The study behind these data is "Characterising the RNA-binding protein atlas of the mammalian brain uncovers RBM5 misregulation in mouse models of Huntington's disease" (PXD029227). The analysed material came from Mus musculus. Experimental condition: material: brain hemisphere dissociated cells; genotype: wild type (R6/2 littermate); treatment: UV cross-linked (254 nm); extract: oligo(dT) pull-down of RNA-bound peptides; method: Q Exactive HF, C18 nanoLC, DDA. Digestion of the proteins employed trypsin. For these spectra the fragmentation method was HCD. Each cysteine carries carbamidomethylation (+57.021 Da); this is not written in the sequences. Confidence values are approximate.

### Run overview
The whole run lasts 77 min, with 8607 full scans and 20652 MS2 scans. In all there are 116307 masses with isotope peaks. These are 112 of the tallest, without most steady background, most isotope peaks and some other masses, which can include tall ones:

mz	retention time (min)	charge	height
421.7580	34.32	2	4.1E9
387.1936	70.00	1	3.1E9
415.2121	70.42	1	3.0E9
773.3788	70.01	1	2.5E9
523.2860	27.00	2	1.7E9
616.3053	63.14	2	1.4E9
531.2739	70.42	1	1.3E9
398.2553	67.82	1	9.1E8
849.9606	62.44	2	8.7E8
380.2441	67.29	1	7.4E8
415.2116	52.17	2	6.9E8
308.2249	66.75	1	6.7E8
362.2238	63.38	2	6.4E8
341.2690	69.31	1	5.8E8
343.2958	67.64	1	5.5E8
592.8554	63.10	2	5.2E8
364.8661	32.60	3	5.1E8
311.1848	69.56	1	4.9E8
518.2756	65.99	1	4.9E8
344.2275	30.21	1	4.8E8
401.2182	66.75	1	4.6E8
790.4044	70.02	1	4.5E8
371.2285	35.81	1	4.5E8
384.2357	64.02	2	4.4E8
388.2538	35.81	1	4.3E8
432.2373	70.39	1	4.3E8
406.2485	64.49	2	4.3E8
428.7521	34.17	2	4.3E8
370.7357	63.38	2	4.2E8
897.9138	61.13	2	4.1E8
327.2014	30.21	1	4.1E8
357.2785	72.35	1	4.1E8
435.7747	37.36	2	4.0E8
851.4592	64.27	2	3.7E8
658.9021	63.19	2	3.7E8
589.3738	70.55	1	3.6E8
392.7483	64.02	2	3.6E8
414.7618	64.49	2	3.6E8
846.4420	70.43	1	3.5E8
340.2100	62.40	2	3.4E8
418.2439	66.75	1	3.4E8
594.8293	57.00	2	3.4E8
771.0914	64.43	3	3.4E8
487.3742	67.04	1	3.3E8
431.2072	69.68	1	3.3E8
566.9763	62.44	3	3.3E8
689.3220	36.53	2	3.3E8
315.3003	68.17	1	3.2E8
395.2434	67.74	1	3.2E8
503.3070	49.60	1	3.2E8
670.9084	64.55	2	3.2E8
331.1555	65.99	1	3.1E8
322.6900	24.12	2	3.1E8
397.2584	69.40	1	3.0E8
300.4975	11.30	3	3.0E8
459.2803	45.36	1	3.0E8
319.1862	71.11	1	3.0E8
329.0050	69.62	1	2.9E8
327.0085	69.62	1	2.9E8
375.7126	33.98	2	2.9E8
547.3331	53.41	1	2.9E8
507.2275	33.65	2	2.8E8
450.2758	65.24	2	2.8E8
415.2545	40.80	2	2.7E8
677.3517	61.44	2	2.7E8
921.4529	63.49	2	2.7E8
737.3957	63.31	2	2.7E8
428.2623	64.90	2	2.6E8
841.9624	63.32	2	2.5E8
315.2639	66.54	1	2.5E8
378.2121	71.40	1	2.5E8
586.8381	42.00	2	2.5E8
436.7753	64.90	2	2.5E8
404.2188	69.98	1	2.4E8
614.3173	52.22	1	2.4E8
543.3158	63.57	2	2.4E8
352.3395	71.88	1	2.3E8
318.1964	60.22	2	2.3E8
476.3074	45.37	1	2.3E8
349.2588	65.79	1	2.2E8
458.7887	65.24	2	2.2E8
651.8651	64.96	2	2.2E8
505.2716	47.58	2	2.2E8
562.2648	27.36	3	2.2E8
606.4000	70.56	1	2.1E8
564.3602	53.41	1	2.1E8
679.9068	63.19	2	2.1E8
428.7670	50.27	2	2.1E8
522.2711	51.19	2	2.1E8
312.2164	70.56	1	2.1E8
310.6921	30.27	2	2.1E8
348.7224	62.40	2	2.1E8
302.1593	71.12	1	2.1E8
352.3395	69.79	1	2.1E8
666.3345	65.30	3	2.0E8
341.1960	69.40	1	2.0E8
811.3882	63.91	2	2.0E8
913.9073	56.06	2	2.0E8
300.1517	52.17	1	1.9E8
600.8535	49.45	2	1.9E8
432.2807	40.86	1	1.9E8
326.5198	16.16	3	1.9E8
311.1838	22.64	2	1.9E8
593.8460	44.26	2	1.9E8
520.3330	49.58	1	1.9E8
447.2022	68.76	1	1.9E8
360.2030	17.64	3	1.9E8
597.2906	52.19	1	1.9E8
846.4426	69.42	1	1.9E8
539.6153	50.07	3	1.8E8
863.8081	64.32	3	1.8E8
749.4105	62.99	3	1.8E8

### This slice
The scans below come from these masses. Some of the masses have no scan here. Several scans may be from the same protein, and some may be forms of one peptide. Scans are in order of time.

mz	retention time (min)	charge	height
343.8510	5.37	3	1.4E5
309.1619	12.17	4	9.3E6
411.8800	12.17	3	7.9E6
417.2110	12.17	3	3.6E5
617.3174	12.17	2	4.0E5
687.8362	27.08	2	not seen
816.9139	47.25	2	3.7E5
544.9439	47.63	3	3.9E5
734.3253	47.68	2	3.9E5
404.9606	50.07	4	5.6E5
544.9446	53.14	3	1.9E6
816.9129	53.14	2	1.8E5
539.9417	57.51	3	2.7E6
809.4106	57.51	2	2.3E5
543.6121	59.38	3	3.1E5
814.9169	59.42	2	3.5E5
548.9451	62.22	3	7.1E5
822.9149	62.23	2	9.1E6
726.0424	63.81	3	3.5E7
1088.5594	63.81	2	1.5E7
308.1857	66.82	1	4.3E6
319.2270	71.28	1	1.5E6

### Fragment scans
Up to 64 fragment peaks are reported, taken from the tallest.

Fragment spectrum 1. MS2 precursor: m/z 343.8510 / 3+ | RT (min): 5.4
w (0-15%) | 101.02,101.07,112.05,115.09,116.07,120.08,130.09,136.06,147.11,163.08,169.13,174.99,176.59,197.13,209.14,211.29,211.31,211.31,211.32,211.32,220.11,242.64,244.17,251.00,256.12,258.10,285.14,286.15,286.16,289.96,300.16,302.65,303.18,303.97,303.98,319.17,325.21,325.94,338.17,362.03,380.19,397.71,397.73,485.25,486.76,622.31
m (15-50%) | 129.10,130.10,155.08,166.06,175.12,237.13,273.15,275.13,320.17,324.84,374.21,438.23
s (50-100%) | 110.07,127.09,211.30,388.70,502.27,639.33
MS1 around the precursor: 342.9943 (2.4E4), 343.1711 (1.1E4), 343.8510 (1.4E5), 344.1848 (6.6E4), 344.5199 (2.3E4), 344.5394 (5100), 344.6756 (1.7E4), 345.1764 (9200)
Shortlist:
- GPVHHQAQR - 99%
Source protein: ELAV-like protein 1 (Elavl1, P70372)
Peak annotations: {"imm. Q": 101.07, "imm. H": 110.07, "a2": 127.09, "b2": 155.08, "int PV-CO": 169.13, "y1": 175.12, "int PV": 197.13, "int VH-CO": 209.14, "int VH": 237.13, "int HH": 275.13, "y2-NH3": 286.15, "y2": 303.18, "y5^2+": 320.17, "y8^3+": 324.84, "prec-NH3^3+": 338.17, "y3": 374.21, "y6-NH3^2+": 380.19, "y6^2+": 388.70, "y7^2+": 438.23, "y4-NH3": 485.25, "y8^2+": 486.76, "y4": 502.27, "y5-NH3": 622.31, "y5": 639.33}

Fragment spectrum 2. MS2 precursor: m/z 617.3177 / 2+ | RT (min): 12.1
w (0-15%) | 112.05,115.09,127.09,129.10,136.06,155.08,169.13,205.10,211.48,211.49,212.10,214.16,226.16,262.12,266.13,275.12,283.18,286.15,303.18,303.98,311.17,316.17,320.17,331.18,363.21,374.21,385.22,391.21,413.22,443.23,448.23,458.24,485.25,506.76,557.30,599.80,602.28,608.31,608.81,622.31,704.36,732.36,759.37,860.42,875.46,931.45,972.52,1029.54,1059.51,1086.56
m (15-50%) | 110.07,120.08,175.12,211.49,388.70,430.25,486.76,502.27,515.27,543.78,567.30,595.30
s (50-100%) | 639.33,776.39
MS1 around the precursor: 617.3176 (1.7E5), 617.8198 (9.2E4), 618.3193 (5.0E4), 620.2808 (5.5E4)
Compared with scan 1, this peptide measures about 204.09 Da heavier. Recurring here: that scan's y1, y2, y3, y4, y5, y5^2+, y6^2+ and y8^2+.
Shortlist:
- FGGPVHHQAQR - 99%
Source protein: ELAV-like protein 1 (Elavl1, P70372)
Peak annotations: {"imm. H": 110.07, "imm. F": 120.08, "int GP-CO": 127.09, "int GP": 155.08, "y1": 175.12, "b2": 205.10, "int GGP": 212.10, "b3": 262.12, "int HQ": 266.13, "int HH": 275.12, "y2-NH3": 286.15, "y2": 303.18, "int GGPV": 311.17, "y5^2+": 320.17, "y3": 374.21, "y6^2+": 388.70, "int GPVH": 391.21, "a5": 430.25, "b5": 458.24, "y4-NH3": 485.25, "y8^2+": 486.76, "y4": 502.27, "y9-NH3^2+": 506.76, "y9^2+": 515.27, "y10^2+": 543.78, "a6": 567.30, "b6": 595.30, "prec-H2O^2+": 608.31, "prec-NH3^2+": 608.81, "y5-NH3": 622.31, "y5": 639.33, "a7": 704.36, "b7": 732.36, "y6-NH3": 759.37, "y6": 776.39, "b8": 860.42, "y7": 875.46, "b9": 931.45, "y8": 972.52, "y9": 1029.54, "b10": 1059.51, "y10": 1086.56}

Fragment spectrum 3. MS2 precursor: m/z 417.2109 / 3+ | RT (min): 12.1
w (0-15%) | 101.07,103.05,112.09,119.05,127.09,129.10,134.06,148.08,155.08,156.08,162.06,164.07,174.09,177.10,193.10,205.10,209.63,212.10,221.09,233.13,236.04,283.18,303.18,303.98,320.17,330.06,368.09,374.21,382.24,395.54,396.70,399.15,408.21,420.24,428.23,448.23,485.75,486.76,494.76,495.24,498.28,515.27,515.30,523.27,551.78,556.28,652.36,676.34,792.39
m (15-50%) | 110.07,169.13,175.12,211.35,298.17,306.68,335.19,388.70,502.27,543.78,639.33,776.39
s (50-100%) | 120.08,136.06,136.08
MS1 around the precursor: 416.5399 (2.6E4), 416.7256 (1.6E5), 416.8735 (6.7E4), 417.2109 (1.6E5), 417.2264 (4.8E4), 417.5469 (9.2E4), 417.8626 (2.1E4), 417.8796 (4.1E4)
Compared with scan 2, the neutral mass is about 15.99 Da heavier. Recurring here: that scan's y1, y2, y3, y4, y5, y5^2+, y6 and y6^2+. Shifted by that mass, divided by the ion's charge: that scan's y8^2+ to 494.76, y9^2+ to 523.27, y10^2+ to 551.78.
Shortlist:
- FGGP(ox)VHHQAQR - 65%
Source protein: ELAV-like protein 1 (Elavl1, P70372), if the peptide is right
Peak annotations: {"imm. Q": 101.07, "imm. H": 110.07, "imm. R-NH3": 112.09, "imm. F": 120.08, "y1": 175.12, "a2": 177.10, "b2": 205.10, "y2": 303.18, "y5^2+": 320.17, "y3": 374.21, "y6^2+": 388.70, "y8^2+": 494.76, "y4": 502.27, "y9^2+": 523.27, "y10^2+": 551.78, "y5": 639.33, "y6": 776.39}

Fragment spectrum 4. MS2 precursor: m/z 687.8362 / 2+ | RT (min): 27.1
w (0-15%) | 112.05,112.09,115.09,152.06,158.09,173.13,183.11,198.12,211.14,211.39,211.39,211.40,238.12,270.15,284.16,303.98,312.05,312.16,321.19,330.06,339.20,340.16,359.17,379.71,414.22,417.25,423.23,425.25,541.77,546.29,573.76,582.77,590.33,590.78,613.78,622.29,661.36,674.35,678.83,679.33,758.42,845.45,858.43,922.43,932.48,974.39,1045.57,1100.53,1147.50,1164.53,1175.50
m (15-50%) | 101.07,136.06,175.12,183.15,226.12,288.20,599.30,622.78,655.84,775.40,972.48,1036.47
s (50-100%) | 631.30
Shortlist:
- LPQNM(ox)TQEELR - 99%
Source protein: ELAV-like protein 1 (Elavl1, P70372)
Peak annotations: {"imm. Q": 101.07, "imm. R-NH3": 112.09, "y1-NH3": 158.09, "y1": 175.12, "a2": 183.15, "int PQ-CO": 198.12, "b2": 211.14, "int PQ": 226.12, "y2": 288.20, "b3-H2O": 321.19, "b3": 339.20, "int PQN": 340.16, "y3": 417.25, "y4": 546.29, "y9-H2O^2+": 573.76, "y9^2+": 582.77, "y10-CH4SO^2+": 599.30, "y10-H2O^2+": 622.29, "y10-NH3^2+": 622.78, "y10^2+": 631.30, "prec-CH4SO^2+": 655.84, "y5": 674.35, "prec-H2O^2+": 678.83, "prec-NH3^2+": 679.33, "y6": 775.40, "y7-CH4SO": 858.43, "y7": 922.43, "y8-CH4SO": 972.48, "y8": 1036.47, "y9-CH4SO": 1100.53, "y9-NH3": 1147.50, "y9": 1164.53}

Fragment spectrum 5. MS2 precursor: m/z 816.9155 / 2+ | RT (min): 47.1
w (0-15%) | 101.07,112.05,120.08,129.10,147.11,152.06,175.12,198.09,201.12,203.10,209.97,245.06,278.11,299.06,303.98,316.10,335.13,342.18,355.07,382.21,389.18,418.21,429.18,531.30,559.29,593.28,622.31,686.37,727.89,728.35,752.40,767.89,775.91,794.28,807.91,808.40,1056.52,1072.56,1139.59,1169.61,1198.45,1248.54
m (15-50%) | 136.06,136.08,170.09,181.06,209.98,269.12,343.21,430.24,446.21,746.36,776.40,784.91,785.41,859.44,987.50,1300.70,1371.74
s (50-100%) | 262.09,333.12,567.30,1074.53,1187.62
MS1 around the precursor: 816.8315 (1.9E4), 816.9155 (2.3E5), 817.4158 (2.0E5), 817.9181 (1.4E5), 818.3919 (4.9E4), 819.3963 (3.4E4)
Shortlist: no peptide assigned

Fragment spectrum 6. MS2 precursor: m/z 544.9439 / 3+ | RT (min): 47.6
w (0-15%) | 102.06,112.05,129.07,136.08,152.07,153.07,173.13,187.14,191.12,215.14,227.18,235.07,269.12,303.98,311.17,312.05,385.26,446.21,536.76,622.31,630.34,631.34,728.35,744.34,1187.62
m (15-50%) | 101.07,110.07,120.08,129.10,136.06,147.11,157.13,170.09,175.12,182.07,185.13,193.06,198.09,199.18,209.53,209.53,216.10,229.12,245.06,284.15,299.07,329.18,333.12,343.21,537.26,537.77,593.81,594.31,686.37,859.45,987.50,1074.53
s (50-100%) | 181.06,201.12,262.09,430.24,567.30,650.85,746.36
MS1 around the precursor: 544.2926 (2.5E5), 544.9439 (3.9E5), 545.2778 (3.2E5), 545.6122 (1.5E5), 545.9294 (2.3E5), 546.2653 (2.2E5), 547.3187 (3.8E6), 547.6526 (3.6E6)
Shortlist: no peptide assigned

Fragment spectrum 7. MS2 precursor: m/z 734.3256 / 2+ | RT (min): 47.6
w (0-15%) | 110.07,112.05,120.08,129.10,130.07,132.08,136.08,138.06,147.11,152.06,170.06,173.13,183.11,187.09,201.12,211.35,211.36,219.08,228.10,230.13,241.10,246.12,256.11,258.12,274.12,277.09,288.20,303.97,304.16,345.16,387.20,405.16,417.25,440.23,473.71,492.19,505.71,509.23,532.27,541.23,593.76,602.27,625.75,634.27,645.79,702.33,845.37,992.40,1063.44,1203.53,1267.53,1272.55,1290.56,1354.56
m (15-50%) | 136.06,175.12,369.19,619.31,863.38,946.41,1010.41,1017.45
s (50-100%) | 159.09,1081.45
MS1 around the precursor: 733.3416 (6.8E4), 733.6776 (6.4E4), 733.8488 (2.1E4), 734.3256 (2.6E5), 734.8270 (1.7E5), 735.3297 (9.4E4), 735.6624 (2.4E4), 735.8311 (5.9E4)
Shortlist:
- ISWAM(ox)EDSDLER - 99%
Source protein: Phytanoyl-CoA hydroxylase-interacting protein (Phyhip, Q8K0S0)
Peak annotations: {"imm. W": 159.09, "a2": 173.13, "y1": 175.12, "b2-H2O": 183.11, "b2": 201.12, "int AM(ox)": 219.08, "int WA-CO": 230.13, "int SW-CO": 246.12, "int SW-H2O": 256.11, "int WA": 258.12, "int SW": 274.12, "int M(ox)E": 277.09, "y2": 304.16, "int SWA": 345.16, "b3-H2O": 369.19, "b3": 387.20, "int WAM(ox)": 405.16, "y3": 417.25, "b4-H2O": 440.23, "y8-CH4SO^2+": 473.71, "int SWAM(ox)": 492.19, "y8^2+": 505.71, "y9-CH4SO^2+": 509.23, "y4": 532.27, "y9^2+": 541.23, "y10-CH4SO^2+": 602.27, "y5": 619.31, "y10-NH3^2+": 625.75, "y10^2+": 634.27, "prec-CH4SO^2+": 702.33, "y7-H2O": 845.37, "y7": 863.38, "y8-CH4SO": 946.41, "y8-H2O": 992.40, "y8": 1010.41, "y9-CH4SO": 1017.45, "y9-H2O": 1063.44, "y9": 1081.45, "y10-CH4SO": 1203.53, "y10": 1267.53, "y11-CH4SO": 1290.56, "y11": 1354.56}

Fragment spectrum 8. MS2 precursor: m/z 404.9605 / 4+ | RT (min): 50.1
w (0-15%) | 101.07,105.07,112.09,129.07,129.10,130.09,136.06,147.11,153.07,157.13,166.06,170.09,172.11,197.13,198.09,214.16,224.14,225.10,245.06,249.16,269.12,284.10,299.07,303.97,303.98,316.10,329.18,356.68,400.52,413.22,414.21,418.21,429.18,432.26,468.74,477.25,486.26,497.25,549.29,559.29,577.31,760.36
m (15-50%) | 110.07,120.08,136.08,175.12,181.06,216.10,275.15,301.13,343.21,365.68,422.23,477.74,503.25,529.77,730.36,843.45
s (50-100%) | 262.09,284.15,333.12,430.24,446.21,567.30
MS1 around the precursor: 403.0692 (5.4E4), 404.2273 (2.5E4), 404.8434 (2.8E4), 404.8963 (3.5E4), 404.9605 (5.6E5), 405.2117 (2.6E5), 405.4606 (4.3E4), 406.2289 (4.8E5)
Shortlist:
- NM(ox)ALLSQLYHSPAR - 99%
Source protein: ELAV-like protein 1 (Elavl1, P70372)
Peak annotations: {"imm. Q": 101.07, "imm. H": 110.07, "imm. R-NH3": 112.09, "imm. Y": 136.08, "y3^2+": 172.11, "y1": 175.12, "b2-CH4SO": 198.09, "int SQ": 216.10, "int HS": 225.10, "b2-NH3": 245.06, "b2": 262.09, "b3-CH4SO": 269.12, "y5-H2O^2+": 275.15, "y5^2+": 284.15, "int YH": 301.13, "b3-NH3": 316.10, "int LSQ": 329.18, "b3": 333.12, "y3": 343.21, "y6-H2O^2+": 356.68, "y6^2+": 365.68, "int LYH": 414.21, "a4": 418.21, "y7^2+": 422.23, "b4-NH3": 429.18, "y4": 430.24, "b4": 446.21, "y8-H2O^2+": 477.25, "y8-NH3^2+": 477.74, "y8^2+": 486.26, "y9^2+": 529.77, "y5-H2O": 549.29, "b5": 559.29, "y5": 567.30, "y10-H2O^2+": 577.31, "y6": 730.36, "y7": 843.45}

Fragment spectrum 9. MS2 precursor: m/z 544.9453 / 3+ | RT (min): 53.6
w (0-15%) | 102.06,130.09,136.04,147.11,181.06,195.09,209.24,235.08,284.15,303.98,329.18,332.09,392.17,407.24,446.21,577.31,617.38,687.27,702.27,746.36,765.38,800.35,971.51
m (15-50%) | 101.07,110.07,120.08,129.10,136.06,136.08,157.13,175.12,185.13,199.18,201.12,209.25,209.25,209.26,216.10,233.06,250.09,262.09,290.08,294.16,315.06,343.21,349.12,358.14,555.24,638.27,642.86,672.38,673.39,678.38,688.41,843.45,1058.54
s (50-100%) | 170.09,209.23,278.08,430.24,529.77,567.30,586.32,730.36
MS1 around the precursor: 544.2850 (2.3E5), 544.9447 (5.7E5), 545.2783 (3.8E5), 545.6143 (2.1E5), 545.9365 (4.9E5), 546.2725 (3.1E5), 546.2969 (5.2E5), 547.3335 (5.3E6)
Compared with scan 8, this peptide measures about 16.00 Da heavier. Shared peaks include that scan's y1, y3, y4, y5, y5^2+, y6, y7 and y9^2+. Shifted by that mass: that scan's b2 to 278.08, b3 to 349.12.
Shortlist:
- NM(diox)ALLSQLYHSPAR - 85%
Source protein: ELAV-like protein 1 (Elavl1, P70372)
Peak annotations: {"imm. Q": 101.07, "imm. H": 110.07, "imm. Y": 136.08, "int AL-CO": 157.13, "y1": 175.12, "int AL": 185.13, "int LS": 201.12, "int SQ": 216.10, "int M(diox)A": 235.08, "a2": 250.09, "b2": 278.08, "y5^2+": 284.15, "int LSQ": 329.18, "b3-NH3": 332.09, "y3": 343.21, "b3": 349.12, "y4": 430.24, "y9^2+": 529.77, "y5": 567.30, "y10-H2O^2+": 577.31, "y10^2+": 586.32, "y11^2+": 642.86, "y12^2+": 678.38, "y6": 730.36, "y7": 843.45, "y8": 971.51, "y9": 1058.54}

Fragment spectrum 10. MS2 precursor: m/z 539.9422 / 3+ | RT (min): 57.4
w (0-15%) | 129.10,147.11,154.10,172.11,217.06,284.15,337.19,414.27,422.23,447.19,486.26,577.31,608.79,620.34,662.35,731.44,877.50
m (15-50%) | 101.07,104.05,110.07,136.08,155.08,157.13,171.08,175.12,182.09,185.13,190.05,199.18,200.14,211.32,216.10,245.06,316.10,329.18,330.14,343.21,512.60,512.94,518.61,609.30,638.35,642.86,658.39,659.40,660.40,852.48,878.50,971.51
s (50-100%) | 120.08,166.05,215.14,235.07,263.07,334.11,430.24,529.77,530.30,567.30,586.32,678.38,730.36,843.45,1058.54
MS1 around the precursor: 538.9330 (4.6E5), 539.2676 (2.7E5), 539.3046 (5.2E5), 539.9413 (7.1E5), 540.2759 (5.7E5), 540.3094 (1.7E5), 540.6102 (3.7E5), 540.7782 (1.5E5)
Relative to scan 8, this peptide measures about 0.99 Da heavier. Recurring here: scan 8's y4, y5, y5^2+, y6, y7, y7^2+, y8^2+ and y9^2+. Moved by the same mass: scan 8's b2 to 263.07, b3 to 334.11, b4 to 447.19.
Shortlist:
- N(deam)M(ox)ALLSQLYHSPAR - 99%
Source protein: ELAV-like protein 1 (Elavl1, P70372)
Peak annotations: {"imm. Q": 101.07, "imm. M": 104.05, "imm. H": 110.07, "imm. Y": 136.08, "int AL-CO": 157.13, "y3^2+": 172.11, "y1": 175.12, "int AL": 185.13, "int SQ": 216.10, "a2": 235.07, "b2-H2O": 245.06, "b2": 263.07, "y5^2+": 284.15, "b3-H2O": 316.10, "int LSQ": 329.18, "b3": 334.11, "y3": 343.21, "y7^2+": 422.23, "y4": 430.24, "b4": 447.19, "y8^2+": 486.26, "prec-CH4SO^3+": 518.61, "y9^2+": 529.77, "y5": 567.30, "y10-H2O^2+": 577.31, "y10^2+": 586.32, "y11^2+": 642.86, "y12^2+": 678.38, "y6": 730.36, "y7": 843.45, "y8": 971.51, "y9": 1058.54}

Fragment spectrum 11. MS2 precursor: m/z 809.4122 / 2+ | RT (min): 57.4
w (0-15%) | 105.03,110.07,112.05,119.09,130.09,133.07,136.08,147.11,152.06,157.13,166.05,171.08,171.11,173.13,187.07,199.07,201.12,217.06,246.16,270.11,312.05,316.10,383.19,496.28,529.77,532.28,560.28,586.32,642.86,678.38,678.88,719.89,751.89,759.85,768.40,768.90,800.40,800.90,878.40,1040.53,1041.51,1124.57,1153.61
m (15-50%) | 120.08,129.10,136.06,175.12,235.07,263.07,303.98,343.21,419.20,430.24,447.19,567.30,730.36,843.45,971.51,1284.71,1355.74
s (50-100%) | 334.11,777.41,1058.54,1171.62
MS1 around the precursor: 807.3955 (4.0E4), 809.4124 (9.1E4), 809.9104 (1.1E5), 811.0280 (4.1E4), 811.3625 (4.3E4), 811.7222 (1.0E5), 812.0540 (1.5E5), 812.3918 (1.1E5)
The same neutral mass as scan 10, in a different charge state and at about the same time. The peaks in common include scan 10's y6, y7, y8, y9, y9^2+, y10^2+, y11^2+ and y12^2+.
Shortlist:
- N(deam)M(ox)ALLSQLYHSPAR - 99%
Source protein: ELAV-like protein 1 (Elavl1, P70372)
Peak annotations: {"imm. H": 110.07, "imm. Y": 136.08, "int LS-CO": 173.13, "y1": 175.12, "b2-CH4SO": 199.07, "int LS": 201.12, "a2": 235.07, "y2": 246.16, "b2": 263.07, "b3-CH4SO": 270.11, "b3-H2O": 316.10, "b3": 334.11, "y3": 343.21, "b4-CH4SO": 383.19, "a4": 419.20, "y4": 430.24, "b4": 447.19, "b5-CH4SO": 496.28, "y9^2+": 529.77, "a5": 532.28, "b5": 560.28, "y5": 567.30, "y10^2+": 586.32, "y11^2+": 642.86, "y12^2+": 678.38, "y12^2+ isotope": 678.88, "y13-CH4SO^2+": 719.89, "y6": 730.36, "y13^2+": 751.89, "prec-CH4SO^2+": 777.41, "prec-H2O^2+": 800.40, "y7": 843.45, "y8": 971.51, "y9-H2O": 1040.53, "y9-NH3": 1041.51, "y9": 1058.54, "b10-CH4SO": 1124.57, "y10-H2O": 1153.61, "y10": 1171.62, "y11": 1284.71, "y12": 1355.74}

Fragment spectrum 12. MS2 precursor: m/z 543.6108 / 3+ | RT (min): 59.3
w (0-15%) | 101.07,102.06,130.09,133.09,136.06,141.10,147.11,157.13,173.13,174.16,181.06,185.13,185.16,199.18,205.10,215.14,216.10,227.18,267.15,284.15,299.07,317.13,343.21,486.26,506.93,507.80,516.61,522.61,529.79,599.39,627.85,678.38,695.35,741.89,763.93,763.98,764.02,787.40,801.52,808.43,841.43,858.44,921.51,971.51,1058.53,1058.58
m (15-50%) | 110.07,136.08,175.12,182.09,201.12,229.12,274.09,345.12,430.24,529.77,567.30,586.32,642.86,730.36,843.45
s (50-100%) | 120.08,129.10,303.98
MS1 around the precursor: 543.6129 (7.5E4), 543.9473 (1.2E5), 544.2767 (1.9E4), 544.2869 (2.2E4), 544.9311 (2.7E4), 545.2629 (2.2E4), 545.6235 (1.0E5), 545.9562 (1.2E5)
Compared with scan 9, the neutral mass is about 4.00 Da lighter. Shared peaks include scan 9's y6, y7, y8, y9, y9^2+, y10^2+, y11^2+ and y12^2+. Shifted by that mass: that scan's b3 to 345.12.
Shortlist:
- (fo)-NMALLSQLYHSPAR - 85%
Source protein: ELAV-like protein 1 (Elavl1, P70372)
Peak annotations: {"imm. Q": 101.07, "imm. H": 110.07, "imm. Y": 136.08, "y1": 175.12, "b2": 274.09, "y5^2+": 284.15, "a3": 317.13, "y3": 343.21, "b3": 345.12, "y4": 430.24, "y8^2+": 486.26, "y9^2+": 529.77, "y5": 567.30, "y10^2+": 586.32, "y11^2+": 642.86, "y12^2+": 678.38, "y6": 730.36, "y7": 843.45, "y8": 971.51, "y9": 1058.53}

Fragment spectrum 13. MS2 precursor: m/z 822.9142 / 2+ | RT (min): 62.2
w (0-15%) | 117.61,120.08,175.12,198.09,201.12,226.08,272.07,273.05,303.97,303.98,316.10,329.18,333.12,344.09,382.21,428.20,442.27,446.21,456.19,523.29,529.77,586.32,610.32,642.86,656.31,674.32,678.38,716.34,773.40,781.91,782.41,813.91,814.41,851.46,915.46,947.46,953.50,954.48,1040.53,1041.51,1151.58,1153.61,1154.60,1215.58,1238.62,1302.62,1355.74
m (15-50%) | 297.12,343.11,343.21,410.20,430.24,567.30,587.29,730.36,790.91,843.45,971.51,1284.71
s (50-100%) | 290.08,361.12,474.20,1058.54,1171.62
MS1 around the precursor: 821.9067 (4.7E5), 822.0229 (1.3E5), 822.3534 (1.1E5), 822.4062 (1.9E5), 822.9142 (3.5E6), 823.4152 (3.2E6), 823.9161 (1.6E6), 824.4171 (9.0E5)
Compared with scan 12, the neutral mass is about 16.00 Da heavier. Shared peaks include that scan's y6, y7, y8, y9, y9^2+, y10^2+, y11^2+ and y12^2+. Shifted by that mass: scan 12's b2 to 290.08, b3 to 361.12.
Shortlist:
- (fo)-NM(ox)ALLSQLYHSPAR - 85%
Source protein: ELAV-like protein 1 (Elavl1, P70372)
Peak annotations: {"y1": 175.12, "int LS": 201.12, "b2-CH4SO": 226.08, "b2-H2O": 272.07, "b2-NH3": 273.05, "b2": 290.08, "b3-CH4SO": 297.12, "int LSQ": 329.18, "a3": 333.12, "b3-H2O": 343.11, "y3": 343.21, "b3-NH3": 344.09, "b3": 361.12, "b4-CH4SO": 410.20, "y4": 430.24, "int LLSQ": 442.27, "a4": 446.21, "b4-H2O": 456.19, "b4": 474.20, "b5-CH4SO": 523.29, "y9^2+": 529.77, "y5": 567.30, "y10^2+": 586.32, "b5": 587.29, "b6-CH4SO": 610.32, "y11^2+": 642.86, "b6-H2O": 656.31, "b6": 674.32, "y12^2+": 678.38, "y6": 730.36, "prec-CH4SO^2+": 790.91, "prec-H2O^2+": 813.91, "prec-NH3^2+": 814.41, "y7": 843.45, "b8-CH4SO": 851.46, "b8": 915.46, "y8-H2O": 953.50, "y8-NH3": 954.48, "y8": 971.51, "y9-H2O": 1040.53, "y9-NH3": 1041.51, "y9": 1058.54, "b10-CH4SO": 1151.58, "y10-H2O": 1153.61, "y10-NH3": 1154.60, "y10": 1171.62, "b10": 1215.58, "b11-CH4SO": 1238.62, "y11": 1284.71, "b11": 1302.62, "y12": 1355.74}

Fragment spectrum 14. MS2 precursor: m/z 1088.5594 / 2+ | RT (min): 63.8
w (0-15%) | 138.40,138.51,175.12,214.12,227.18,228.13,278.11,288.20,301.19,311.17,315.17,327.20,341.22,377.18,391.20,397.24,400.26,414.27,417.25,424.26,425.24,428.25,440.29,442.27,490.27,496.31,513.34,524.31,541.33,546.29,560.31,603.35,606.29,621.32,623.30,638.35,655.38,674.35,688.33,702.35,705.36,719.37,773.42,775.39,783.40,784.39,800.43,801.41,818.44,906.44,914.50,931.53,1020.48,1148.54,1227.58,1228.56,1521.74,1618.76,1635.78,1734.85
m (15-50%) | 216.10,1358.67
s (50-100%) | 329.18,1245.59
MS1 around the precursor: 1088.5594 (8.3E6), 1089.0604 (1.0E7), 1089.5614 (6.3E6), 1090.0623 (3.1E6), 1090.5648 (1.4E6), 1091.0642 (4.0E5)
Compared with scan 4, the neutral mass is about 801.45 Da heavier. Recurring here: scan 4's y1, y2, y3, y4, y5 and y6.
Shortlist:
- TNLIVNYLPQNMTQEELR - 99%
Source protein: ELAV-like protein 1 (Elavl1, P70372)
Peak annotations: {"y1": 175.12, "int VN": 214.12, "b2": 216.10, "int LI": 227.18, "int NL": 228.13, "int NY": 278.11, "y2": 288.20, "a3": 301.19, "b3-H2O": 311.17, "int IVN": 327.20, "b3": 329.18, "int NLI": 341.22, "int VNY": 377.18, "int NYL": 391.20, "a4": 414.27, "y3": 417.25, "b4-H2O": 424.26, "b4-NH3": 425.24, "int NLIV": 440.29, "b4": 442.27, "int IVNY": 490.27, "a5": 513.34, "b5-NH3": 524.31, "b5": 541.33, "y4": 546.29, "y10^2+": 623.30, "b6-NH3": 638.35, "b6": 655.38, "y5": 674.35, "y6": 775.39, "b7-H2O": 800.43, "b7-NH3": 801.41, "b7": 818.44, "y7": 906.44, "b8-NH3": 914.50, "b8": 931.53, "y8": 1020.48, "y9": 1148.54, "y10-H2O": 1227.58, "y10-NH3": 1228.56, "y10": 1245.59, "y11": 1358.67, "y12": 1521.74, "y13-NH3": 1618.76, "y13": 1635.78, "y14": 1734.85}

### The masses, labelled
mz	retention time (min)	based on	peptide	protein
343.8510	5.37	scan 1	GPVHHQAQR	Elavl1
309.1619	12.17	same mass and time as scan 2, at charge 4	FGGPVHHQAQR	Elavl1
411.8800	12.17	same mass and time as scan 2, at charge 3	FGGPVHHQAQR	Elavl1
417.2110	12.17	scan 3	FGGP(ox)VHHQAQR (uncertain)	Elavl1, if the peptide is right
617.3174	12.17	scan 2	FGGPVHHQAQR	Elavl1
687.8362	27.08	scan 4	LPQNM(ox)TQEELR	Elavl1
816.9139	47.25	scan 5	not assigned	-
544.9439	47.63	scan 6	not assigned	-
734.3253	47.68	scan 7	ISWAM(ox)EDSDLER	Phyhip
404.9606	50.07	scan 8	NM(ox)ALLSQLYHSPAR	Elavl1
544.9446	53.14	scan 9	NM(diox)ALLSQLYHSPAR	Elavl1
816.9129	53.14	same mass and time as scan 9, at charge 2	NM(diox)ALLSQLYHSPAR	Elavl1
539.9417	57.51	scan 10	N(deam)M(ox)ALLSQLYHSPAR	Elavl1
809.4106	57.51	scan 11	N(deam)M(ox)ALLSQLYHSPAR	Elavl1
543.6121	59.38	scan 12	(fo)-NMALLSQLYHSPAR	Elavl1
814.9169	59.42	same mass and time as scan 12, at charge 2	(fo)-NMALLSQLYHSPAR	Elavl1
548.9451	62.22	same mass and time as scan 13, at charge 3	(fo)-NM(ox)ALLSQLYHSPAR	Elavl1
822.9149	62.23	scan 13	(fo)-NM(ox)ALLSQLYHSPAR	Elavl1
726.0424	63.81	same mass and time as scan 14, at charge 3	TNLIVNYLPQNMTQEELR	Elavl1
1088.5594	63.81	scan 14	TNLIVNYLPQNMTQEELR	Elavl1
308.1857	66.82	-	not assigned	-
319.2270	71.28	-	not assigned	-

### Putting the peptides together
- Scans 1, 2, 4, 8, 9, 10, 11, 12, 13 and 14: 5 peptides of ELAV-like protein 1 (Elavl1, P70372). These scans cover residues 20-37, 192-205 and 207-217 of its 326 residues. Scan 3 may belong here too.